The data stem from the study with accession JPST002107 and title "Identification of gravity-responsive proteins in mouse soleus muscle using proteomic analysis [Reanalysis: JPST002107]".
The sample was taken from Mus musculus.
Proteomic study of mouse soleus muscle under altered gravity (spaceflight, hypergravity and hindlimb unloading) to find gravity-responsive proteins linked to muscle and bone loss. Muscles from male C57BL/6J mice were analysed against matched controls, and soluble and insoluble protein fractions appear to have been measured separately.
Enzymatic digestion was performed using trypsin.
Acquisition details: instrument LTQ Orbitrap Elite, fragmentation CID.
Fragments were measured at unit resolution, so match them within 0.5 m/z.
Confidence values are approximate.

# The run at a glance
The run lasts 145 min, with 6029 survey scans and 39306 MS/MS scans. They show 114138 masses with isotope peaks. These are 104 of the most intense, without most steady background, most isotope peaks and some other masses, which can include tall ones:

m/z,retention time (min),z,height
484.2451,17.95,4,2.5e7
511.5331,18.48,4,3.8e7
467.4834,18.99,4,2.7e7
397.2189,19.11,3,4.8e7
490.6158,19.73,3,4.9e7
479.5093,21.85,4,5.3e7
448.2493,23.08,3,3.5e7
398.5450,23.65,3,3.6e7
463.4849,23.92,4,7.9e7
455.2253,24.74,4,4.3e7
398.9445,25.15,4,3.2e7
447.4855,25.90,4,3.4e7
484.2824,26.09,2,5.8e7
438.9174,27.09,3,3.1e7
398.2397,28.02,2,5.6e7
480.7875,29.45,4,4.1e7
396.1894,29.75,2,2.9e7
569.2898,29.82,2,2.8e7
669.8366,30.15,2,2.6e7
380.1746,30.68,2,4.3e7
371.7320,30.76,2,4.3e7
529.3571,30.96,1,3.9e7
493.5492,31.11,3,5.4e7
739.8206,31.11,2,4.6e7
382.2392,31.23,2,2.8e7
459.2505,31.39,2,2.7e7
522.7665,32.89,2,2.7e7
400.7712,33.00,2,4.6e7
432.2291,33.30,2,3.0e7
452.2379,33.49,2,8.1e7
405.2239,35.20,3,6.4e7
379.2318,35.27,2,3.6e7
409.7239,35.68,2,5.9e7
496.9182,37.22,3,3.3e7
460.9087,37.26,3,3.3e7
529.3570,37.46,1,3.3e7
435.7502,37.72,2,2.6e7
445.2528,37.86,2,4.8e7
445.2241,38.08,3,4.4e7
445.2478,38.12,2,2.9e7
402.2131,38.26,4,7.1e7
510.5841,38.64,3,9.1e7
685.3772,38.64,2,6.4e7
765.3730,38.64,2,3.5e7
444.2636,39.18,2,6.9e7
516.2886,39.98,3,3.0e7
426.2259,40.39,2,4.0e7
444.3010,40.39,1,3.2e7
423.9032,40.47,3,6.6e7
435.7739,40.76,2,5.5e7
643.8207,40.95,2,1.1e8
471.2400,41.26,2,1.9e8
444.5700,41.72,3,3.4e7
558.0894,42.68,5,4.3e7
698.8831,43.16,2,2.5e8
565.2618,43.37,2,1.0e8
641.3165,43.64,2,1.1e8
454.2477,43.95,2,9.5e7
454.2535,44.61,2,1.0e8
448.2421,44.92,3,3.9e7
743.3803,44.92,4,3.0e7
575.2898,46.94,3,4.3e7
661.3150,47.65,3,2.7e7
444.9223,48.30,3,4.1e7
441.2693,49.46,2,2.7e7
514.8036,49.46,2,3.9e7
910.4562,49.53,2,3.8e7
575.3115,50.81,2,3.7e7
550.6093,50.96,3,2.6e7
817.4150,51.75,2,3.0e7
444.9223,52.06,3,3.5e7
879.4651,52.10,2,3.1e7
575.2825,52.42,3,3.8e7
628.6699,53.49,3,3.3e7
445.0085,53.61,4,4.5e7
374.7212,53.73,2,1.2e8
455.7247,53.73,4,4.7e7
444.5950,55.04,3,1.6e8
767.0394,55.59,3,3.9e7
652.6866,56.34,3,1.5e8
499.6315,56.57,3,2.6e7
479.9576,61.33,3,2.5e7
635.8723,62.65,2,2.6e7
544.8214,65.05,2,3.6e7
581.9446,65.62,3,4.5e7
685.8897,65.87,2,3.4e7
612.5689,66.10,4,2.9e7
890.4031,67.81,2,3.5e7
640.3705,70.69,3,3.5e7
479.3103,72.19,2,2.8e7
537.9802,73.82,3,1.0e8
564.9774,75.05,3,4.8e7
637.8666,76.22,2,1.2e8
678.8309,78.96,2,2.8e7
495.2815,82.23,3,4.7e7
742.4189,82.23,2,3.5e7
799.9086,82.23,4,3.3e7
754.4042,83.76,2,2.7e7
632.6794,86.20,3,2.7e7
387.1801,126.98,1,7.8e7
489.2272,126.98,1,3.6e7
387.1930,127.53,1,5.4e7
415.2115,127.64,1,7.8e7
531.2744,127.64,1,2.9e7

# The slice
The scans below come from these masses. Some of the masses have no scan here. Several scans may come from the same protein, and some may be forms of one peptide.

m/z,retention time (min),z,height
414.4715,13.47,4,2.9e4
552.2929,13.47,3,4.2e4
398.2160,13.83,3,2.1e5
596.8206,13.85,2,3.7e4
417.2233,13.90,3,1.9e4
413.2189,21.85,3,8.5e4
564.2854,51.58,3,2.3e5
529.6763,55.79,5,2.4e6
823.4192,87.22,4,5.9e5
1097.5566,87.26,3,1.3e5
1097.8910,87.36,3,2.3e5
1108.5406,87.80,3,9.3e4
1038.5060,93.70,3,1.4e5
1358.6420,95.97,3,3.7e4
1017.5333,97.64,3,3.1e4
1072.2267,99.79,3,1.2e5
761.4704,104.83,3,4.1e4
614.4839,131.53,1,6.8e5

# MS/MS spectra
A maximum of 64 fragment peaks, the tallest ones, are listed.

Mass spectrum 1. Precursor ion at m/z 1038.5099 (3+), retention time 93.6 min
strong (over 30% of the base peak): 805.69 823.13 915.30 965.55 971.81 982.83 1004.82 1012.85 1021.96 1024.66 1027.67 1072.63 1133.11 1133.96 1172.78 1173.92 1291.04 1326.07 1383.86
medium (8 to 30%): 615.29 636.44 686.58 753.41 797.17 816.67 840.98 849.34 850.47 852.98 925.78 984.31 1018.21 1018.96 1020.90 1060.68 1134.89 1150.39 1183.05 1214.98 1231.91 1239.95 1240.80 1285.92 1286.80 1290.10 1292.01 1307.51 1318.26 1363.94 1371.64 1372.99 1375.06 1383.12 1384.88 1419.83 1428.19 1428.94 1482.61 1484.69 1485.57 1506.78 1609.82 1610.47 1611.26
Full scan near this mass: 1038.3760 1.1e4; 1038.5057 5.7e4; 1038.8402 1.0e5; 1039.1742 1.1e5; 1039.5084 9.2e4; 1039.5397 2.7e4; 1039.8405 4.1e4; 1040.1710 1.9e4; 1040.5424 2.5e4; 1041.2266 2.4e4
Assignments: -
Peptide call: unassigned

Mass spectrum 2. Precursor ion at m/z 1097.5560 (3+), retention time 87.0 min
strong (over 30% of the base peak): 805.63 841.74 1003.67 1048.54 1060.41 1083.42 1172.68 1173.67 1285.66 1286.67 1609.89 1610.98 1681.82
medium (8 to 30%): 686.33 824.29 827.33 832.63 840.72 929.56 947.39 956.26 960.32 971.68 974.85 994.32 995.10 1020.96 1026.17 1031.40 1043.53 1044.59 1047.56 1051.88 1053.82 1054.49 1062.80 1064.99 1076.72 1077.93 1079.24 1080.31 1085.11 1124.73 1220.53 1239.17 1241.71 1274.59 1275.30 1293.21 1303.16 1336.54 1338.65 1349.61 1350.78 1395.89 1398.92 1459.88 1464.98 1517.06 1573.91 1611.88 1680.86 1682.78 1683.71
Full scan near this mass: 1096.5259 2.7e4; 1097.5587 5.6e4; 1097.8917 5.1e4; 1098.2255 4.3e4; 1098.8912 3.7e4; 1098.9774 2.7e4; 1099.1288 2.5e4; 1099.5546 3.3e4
Assignments:
y6: 686.33
y8: 929.56
y9: 1043.53
y10: 1172.68
y11: 1285.66
y12: 1398.92
y14: 1609.89
y15: 1680.86
y18 2+: 971.68
y28 2+: 1464.98
b10: 1048.54
b12: 1220.53
b13: 1349.61
b17: 1681.82
b17 2+: 841.74
b20 2+: 1003.67
b21 2+: 1060.41
b22 2+: 1124.73
b25 2+: 1303.16
b26 2+: 1338.65
b28 2+: 1459.88
y14 2+ or b16 2+: 805.63
y9 isotope: 1044.59
y10 isotope: 1173.67
b13 isotope: 1350.78
y14 isotope: 1610.98
b17 isotope: 1682.78
Peptide call: AKYGKDATNVGDEGGFAPNILENNEALELLK (prob. 0.90)
Protein: Beta-enolase (Eno3, P21550)

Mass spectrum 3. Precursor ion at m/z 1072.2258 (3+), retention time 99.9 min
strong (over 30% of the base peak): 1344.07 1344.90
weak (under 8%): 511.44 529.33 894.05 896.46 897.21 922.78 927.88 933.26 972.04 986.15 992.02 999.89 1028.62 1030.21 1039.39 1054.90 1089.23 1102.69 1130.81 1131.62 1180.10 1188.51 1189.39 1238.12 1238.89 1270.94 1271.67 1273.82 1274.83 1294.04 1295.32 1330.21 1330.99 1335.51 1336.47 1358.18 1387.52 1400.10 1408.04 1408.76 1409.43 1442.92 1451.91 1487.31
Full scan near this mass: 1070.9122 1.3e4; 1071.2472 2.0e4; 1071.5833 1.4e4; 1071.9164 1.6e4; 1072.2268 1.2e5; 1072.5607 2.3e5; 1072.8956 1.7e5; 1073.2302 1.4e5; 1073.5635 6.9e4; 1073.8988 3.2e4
Assignments:
y17 2+: 922.78
y19 2+: 1028.62
y21 2+: 1130.81
y22 2+: 1188.51
y23 2+: 1238.12
y24 2+: 1295.32
y25 2+: 1344.07
y25 3+: 896.46
y26 2+: 1408.04
Peptide call: ELASQPDVDGFLVGGASLK[+57.0215]PEFVDIINAKQ (prob. 0.20) or ELASQPDVDGFLVGGASLKPEFVDIINAK[+57.0215]Q (prob. 0.10)
The fragments leave the site open.
Protein: Triosephosphate isomerase (Tpi1, P17751), if the peptide is right

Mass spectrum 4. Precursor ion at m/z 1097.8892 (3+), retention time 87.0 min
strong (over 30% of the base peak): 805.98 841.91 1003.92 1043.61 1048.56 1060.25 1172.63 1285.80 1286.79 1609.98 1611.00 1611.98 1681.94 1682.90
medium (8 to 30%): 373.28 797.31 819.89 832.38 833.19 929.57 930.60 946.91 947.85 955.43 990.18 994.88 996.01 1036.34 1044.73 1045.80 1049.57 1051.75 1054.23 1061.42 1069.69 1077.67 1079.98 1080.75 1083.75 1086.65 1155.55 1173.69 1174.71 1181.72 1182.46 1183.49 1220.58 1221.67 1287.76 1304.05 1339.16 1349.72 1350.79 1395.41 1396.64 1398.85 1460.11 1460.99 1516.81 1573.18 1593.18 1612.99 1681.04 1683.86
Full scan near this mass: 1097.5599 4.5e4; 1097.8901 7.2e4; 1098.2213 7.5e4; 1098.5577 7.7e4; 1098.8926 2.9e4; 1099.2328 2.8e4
Against scan 2, the neutral mass is about 1.00 Da heavier. Shared peaks include that scan's b20 2+, y8, y9, y10, y11, y12, y14 and y15.
Assignments:
y3: 373.28
y8: 929.57
y9: 1043.61
y10: 1172.63
y11: 1285.80
y12: 1398.85
y14: 1609.98
y15: 1681.04
y19 2+: 1036.34
b17 2+: 841.91
b20 2+: 1003.92
b23 2+: 1182.46
b25 2+: 1304.05
b26 2+: 1339.16
b29 2+: 1516.81
b17-H2O 2+: 833.19
b21-H2O 2+: 1051.75
y9 isotope: 1044.73
y10 isotope: 1173.69
y11 isotope: 1286.79
Peptide call: AKYGKDATN[+0.9840]VGDEGGFAPNILENNEALELLK (prob. 0.50) or AKYGKDATNVGDEGGFAPN[+0.9840]ILENNEALELLK (prob. 0.10)
The fragments leave the site open.
Protein: Beta-enolase (Eno3, P21550), if the peptide is right

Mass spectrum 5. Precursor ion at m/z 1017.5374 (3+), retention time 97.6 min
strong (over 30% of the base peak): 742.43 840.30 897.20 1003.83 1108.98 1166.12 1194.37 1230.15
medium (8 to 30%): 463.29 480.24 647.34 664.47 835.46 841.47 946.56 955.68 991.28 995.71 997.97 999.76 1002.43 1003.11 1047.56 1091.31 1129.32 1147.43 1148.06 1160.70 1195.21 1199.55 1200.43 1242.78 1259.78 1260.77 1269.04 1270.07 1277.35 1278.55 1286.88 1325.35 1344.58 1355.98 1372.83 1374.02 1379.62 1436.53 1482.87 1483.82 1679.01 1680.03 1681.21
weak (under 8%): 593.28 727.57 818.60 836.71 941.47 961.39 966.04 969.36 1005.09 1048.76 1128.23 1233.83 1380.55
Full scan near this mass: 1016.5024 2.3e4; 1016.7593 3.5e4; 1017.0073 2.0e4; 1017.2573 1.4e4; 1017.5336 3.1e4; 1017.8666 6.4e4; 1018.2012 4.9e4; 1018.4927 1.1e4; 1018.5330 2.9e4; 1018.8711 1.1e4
Assignments:
y8: 727.57
y15: 1482.87
y17: 1679.01
y17 2+: 840.30
y22 2+: 1108.98
y24 2+: 1194.37
y28 2+: 1379.62
b4: 480.24
b5: 593.28
b6: 664.47
b8: 835.46
b10: 1047.56
b11: 1160.70
b12: 1259.78
b13: 1372.83
b19 2+: 999.76
y26-H2O 2+: 1277.35
b8-NH3: 818.60
b12-NH3: 1242.78
b10 isotope: 1048.76
y15 isotope: 1483.82
y17 isotope: 1680.03
Peptide call: [+43.0058]-HIADLAGNPDLVLPVPAFNVINGGSHAGNK (prob. 0.35)
Protein: Beta-enolase (Eno3, P21550), if the peptide is right

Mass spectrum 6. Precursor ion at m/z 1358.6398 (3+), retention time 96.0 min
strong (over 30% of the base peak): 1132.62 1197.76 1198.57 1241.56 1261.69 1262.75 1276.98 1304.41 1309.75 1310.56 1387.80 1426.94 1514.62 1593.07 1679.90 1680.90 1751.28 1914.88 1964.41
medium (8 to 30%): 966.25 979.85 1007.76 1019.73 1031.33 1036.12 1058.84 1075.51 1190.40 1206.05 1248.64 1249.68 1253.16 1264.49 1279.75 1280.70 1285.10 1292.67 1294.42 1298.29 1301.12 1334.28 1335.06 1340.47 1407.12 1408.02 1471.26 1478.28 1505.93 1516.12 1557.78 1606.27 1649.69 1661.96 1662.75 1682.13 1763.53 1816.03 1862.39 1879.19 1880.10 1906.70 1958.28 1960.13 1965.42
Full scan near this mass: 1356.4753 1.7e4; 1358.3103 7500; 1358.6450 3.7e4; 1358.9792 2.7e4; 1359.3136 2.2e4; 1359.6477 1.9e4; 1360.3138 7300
Assignments:
y24 2+: 1241.56
y25 2+: 1285.10
y27 2+: 1407.12
b9: 1019.73
b10: 1132.62
b11: 1261.69
b14: 1593.07
b15: 1679.90
b19 2+: 1058.84
b23 2+: 1279.75
b27 2+: 1514.62
b28 2+: 1557.78
b33 2+: 1751.28
b36 2+: 1914.88
b37 2+: 1964.41
b11 isotope: 1262.75
b15 isotope: 1680.90
Peptide call: ADDTFEALRIEPFSSPPELPDVMKPQ[+0.9840]DSGGSANEQAVQ (prob. 0.40) or ADDTFEALRIEPFSSPPELPDVMKPQDSGGSAN[+0.9840]EQAVQ (prob. 0.30)
The fragments leave the site open.
Protein: Elongin-B (Elob, P62869), if the peptide is right

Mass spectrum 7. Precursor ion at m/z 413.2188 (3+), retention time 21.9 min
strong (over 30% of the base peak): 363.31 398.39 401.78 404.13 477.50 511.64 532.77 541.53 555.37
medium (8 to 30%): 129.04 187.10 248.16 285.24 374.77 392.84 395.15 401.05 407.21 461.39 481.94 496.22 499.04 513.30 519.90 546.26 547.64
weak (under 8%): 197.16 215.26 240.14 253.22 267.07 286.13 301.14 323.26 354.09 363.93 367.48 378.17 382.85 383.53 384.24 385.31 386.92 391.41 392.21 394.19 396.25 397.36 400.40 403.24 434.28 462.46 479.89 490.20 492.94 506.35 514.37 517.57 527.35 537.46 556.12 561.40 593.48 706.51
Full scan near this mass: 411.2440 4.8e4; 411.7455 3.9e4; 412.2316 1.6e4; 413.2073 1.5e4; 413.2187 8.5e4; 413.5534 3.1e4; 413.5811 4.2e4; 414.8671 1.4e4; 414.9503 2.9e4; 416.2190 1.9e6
Assignments:
y9 2+: 477.50
b3: 398.39
b6: 706.51
b7 2+: 397.36
b10 2+: 546.26
b2 or b5 2+: 285.24
Peptide call: HFLGNHSGIQK (prob. 0.80)
Protein: Uncharacterized protein (Gm10505, Q3UUN7), if the peptide is right

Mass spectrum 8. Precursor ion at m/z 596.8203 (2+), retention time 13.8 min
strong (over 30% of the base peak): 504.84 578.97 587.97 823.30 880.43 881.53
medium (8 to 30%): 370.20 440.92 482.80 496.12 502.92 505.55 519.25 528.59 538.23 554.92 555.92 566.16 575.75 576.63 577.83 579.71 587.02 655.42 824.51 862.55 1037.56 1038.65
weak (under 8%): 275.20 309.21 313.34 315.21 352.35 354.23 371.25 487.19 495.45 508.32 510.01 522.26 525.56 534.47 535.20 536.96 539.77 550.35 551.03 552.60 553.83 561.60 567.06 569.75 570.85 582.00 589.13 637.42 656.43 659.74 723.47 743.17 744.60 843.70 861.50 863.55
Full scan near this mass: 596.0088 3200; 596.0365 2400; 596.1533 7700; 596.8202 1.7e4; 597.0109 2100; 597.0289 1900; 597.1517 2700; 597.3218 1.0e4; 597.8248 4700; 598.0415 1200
Assignments:
y4: 487.19
y6: 655.42
y8: 823.30
y9: 880.43
y9 2+: 440.92
y10 2+: 504.84
b3: 313.34
b4: 370.20
b6: 538.23
b11: 1037.56
b11 2+: 519.25
y2-H2O: 275.20
b4-H2O: 352.35
precursor-H2O 2+: 587.97
y6 isotope: 656.43
y9 isotope: 881.53
b11 isotope: 1038.65
Peptide call: ALKGPAPAHGHH (prob. 0.99)
Protein: ATP synthase F(0) complex subunit j, mitochondrial (Atp5mj, P56379)

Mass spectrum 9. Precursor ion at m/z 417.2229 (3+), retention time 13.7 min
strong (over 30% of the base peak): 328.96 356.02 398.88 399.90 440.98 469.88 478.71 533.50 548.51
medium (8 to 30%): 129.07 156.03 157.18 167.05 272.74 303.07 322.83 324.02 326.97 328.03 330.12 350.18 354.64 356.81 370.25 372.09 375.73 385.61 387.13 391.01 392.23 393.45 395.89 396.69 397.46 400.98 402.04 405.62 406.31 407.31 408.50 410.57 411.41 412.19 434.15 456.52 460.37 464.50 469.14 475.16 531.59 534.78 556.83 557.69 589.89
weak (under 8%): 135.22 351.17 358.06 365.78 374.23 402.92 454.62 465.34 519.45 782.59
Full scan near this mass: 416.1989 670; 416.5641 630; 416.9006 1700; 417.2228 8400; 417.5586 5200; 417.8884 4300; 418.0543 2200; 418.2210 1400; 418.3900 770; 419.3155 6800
Assignments:
y2: 350.18
y3: 407.31
y4 2+: 272.74
y8 2+: 440.98
y9 2+: 469.14
y10 2+: 533.50
y10 3+: 356.02
y11 2+: 589.89
b4: 370.25
b11 2+: 519.45
Peptide call: ALKGPAPAHGHH[+57.0215] (prob. 0.35) or ALKGPAPAHGH[+57.0215]H (prob. 0.30) or ALKGPAPAH[+57.0215]GHH (prob. 0.05)
The fragments leave the site open.
Protein: ATP synthase F(0) complex subunit j, mitochondrial (Atp5mj, P56379), if the peptide is right

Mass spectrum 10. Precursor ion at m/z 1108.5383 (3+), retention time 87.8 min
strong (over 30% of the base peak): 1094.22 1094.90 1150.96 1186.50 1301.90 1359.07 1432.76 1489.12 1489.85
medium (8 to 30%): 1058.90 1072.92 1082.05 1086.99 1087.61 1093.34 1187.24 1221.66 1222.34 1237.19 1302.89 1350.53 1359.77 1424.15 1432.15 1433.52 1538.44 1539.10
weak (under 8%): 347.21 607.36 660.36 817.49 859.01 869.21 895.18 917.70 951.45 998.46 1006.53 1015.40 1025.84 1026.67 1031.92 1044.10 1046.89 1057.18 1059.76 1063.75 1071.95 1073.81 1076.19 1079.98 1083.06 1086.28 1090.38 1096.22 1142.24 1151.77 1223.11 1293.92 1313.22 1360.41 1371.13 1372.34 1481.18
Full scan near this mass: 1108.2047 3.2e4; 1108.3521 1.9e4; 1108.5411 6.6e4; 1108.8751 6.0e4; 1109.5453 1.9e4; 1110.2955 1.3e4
Assignments:
y8: 817.49
y18 2+: 951.45
y19 2+: 1015.40
y20 2+: 1058.90
y21 2+: 1094.90
y22 2+: 1150.96
y23 2+: 1186.50
y24 2+: 1222.34
y25 2+: 1301.90
y26 2+: 1359.07
y27 2+: 1432.76
y28 2+: 1489.12
y29 2+: 1539.10
b3: 347.21
b5: 607.36
b20 2+: 1082.05
y22-H2O 2+: 1142.24
b20-H2O 2+: 1072.92
y26-H2O 2+ or y26-NH3 2+: 1350.53
y27-NH3 2+ or y27-H2O 2+: 1424.15
Peptide call: SC[+57.0215]VLFNC[+57.0215]AALASQIAAEQN[+0.9840]LDNDEGLKTAAK (prob. 0.50) or SC[+57.0215]VLFNC[+57.0215]AALASQIAAEQ[+0.9840]NLDNDEGLKTAAK (prob. 0.25) or SC[+57.0215]VLFNC[+57.0215]AALASQIAAEQNLDN[+0.9840]DEGLKTAAK (prob. 0.10) or SC[+57.0215]VLFNC[+57.0215]AALASQ[+0.9840]IAAEQNLDNDEGLKTAAK (prob. 0.05)
The fragments leave the site open.
Protein: Programmed cell death 6-interacting protein (Pdcd6ip, Q9WU78)

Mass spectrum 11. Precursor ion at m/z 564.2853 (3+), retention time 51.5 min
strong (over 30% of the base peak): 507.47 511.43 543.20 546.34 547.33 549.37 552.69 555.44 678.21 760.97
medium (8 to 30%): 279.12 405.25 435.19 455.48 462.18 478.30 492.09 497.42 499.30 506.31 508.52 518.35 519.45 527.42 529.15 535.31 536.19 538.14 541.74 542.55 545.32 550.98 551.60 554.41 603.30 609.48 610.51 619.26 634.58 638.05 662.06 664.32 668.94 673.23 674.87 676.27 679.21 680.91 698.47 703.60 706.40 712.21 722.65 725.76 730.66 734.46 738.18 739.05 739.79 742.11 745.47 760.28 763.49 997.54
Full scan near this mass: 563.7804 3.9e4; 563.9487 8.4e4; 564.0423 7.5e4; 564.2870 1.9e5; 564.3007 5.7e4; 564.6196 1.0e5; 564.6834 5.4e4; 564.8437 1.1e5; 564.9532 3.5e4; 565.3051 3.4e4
Assignments:
y3: 435.19
y5: 676.27
y6: 763.49
y8 2+: 497.42
b7: 698.47
b13 2+: 664.32
Peptide call: VNQIGSVTESLQAC[+57.0215]K[+57.0215] (prob. 0.40)
Protein: Beta-enolase (Eno3, P21550) (or a close relative), if the peptide is right

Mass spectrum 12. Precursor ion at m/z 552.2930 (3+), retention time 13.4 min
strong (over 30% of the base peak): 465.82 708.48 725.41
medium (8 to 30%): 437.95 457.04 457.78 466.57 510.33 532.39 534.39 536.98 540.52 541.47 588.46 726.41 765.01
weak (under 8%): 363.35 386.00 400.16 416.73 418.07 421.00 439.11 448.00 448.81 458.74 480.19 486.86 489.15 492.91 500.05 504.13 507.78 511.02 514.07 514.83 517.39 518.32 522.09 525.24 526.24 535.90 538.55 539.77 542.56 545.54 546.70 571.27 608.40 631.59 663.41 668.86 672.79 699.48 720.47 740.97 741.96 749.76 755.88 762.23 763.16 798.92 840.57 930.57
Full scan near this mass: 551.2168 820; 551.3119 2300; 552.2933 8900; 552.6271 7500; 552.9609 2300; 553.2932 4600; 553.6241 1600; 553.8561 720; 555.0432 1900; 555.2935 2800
Assignments:
y5: 517.39
y6: 588.46
y7: 725.41
y8: 840.57
b4: 541.47
b7: 930.57
b7 2+: 465.82
b8 2+: 534.39
b7-H2O 2+: 457.04
b4 isotope: 542.56
y7 isotope: 726.41
Peptide call: RRVEHHDHAVVSGR (prob. 0.99)
Protein: Apoptosis-inducing factor 1, mitochondrial (Aifm1, Q9Z0X1)

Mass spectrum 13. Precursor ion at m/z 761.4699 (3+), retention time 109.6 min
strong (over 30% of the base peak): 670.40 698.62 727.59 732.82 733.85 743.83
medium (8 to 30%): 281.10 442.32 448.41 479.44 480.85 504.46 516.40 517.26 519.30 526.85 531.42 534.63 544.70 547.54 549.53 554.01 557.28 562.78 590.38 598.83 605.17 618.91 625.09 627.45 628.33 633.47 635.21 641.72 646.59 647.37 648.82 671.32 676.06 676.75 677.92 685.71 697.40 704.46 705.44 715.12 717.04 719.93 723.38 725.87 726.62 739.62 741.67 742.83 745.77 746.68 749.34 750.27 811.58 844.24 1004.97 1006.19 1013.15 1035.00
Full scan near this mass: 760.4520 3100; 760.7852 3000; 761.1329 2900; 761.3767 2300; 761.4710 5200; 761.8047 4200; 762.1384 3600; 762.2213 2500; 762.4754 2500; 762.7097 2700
Assignments: -
Peptide call: unidentified

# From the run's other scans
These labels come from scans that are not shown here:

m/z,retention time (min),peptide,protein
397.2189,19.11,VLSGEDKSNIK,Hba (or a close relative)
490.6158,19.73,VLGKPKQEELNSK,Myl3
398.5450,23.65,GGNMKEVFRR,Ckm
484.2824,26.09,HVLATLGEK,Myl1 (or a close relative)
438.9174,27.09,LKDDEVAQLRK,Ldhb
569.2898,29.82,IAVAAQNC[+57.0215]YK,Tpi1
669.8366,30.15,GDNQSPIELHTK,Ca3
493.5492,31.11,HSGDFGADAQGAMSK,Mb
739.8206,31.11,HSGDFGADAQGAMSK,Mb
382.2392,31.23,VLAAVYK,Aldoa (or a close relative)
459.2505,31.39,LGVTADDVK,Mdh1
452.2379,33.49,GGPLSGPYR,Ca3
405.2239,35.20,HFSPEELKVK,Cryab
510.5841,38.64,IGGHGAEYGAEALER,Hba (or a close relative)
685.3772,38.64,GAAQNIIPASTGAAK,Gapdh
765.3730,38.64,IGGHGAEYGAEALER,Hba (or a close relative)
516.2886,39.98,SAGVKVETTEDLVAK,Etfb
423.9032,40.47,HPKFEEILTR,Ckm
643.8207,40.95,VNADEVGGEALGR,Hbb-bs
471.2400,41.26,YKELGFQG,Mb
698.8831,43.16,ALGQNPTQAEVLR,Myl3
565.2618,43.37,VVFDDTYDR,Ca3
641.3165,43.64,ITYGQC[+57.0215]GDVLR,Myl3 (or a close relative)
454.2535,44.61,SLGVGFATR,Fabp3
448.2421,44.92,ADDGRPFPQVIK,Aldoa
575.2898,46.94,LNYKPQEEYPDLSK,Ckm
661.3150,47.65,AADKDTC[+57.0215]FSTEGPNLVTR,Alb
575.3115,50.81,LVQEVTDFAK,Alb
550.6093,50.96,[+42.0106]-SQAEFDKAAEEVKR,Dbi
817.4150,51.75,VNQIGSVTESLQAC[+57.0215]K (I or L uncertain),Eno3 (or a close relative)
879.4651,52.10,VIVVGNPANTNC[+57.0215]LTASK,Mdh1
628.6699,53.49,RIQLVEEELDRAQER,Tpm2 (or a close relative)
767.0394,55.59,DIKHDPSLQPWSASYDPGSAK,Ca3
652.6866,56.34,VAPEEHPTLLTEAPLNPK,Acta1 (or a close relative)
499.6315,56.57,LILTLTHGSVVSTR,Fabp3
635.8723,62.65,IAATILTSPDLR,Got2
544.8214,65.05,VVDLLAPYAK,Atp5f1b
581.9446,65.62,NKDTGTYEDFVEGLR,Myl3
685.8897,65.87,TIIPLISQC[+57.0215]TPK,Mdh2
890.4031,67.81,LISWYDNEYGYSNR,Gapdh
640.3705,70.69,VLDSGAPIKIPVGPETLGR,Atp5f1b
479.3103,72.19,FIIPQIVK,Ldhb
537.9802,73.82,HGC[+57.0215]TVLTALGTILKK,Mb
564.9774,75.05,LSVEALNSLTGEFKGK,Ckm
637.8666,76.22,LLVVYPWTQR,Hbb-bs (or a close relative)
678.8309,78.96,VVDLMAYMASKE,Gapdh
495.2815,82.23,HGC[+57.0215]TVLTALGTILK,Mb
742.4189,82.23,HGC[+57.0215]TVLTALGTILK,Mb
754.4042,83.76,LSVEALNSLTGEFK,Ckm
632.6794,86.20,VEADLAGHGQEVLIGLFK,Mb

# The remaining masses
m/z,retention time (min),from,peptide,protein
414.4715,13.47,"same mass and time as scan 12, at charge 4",RRVEHHDHAVVSGR,Aifm1
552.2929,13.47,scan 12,RRVEHHDHAVVSGR,Aifm1
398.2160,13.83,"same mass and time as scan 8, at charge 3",ALKGPAPAHGHH,Atp5mj
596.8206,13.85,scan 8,ALKGPAPAHGHH,Atp5mj
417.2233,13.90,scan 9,ALKGPAPAHGHH[+57.0215] (only a guess),"Atp5mj, if the peptide is right"
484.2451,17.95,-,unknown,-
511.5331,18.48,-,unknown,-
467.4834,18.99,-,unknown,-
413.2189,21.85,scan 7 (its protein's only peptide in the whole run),HFLGNHSGIQK (uncertain),"Uncharacterized protein (Q3UUN7), if the peptide is right (rests on one peptide)"
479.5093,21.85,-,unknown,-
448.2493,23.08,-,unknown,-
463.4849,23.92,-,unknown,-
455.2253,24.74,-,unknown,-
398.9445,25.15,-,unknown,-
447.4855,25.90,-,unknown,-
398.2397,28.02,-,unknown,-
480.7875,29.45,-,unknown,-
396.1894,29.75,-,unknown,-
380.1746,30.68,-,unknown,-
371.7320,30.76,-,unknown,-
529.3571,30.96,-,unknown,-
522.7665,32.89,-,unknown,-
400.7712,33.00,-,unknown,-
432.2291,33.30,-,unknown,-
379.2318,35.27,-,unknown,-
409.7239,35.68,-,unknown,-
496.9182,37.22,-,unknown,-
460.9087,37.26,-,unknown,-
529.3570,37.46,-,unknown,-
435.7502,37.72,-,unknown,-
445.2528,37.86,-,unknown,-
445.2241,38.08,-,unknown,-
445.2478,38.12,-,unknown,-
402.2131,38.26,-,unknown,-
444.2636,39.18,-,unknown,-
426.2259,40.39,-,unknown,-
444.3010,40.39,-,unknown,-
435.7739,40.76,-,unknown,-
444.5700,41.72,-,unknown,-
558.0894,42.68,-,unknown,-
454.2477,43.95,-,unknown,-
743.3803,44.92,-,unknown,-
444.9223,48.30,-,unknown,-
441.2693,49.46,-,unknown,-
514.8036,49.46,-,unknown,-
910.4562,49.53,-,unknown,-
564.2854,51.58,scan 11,VNQIGSVTESLQAC[+57.0215]K[+57.0215] (only a guess),"Eno3 (or a close relative), if the peptide is right"
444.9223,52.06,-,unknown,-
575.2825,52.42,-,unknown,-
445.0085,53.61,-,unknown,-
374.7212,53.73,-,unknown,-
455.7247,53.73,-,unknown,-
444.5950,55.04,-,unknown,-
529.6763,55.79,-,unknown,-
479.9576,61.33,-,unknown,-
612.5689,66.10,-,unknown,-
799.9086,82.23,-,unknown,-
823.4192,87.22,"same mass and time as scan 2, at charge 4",AKYGKDATNVGDEGGFAPNILENNEALELLK,Eno3
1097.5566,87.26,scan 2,AKYGKDATNVGDEGGFAPNILENNEALELLK,Eno3
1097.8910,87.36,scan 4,AKYGKDATN[+0.9840]VGDEGGFAPNILENNEALELLK (uncertain),"Eno3, if the peptide is right"
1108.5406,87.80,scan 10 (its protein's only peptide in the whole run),SC[+57.0215]VLFNC[+57.0215]AALASQIAAEQN[+0.9840]LDNDEGLKTAAK (site uncertain),Pdcd6ip (rests on one peptide)
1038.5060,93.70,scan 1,unknown,-
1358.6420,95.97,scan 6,ADDTFEALRIEPFSSPPELPDVMKPQ[+0.9840]DSGGSANEQAVQ (only a guess),"Elob, if the peptide is right"
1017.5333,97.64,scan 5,[+43.0058]-HIADLAGNPDLVLPVPAFNVINGGSHAGNK (only a guess),"Eno3, if the peptide is right"
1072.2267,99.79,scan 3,ELASQPDVDGFLVGGASLK[+57.0215]PEFVDIINAKQ (only a guess),"Tpi1, if the peptide is right"
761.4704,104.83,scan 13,unknown,-
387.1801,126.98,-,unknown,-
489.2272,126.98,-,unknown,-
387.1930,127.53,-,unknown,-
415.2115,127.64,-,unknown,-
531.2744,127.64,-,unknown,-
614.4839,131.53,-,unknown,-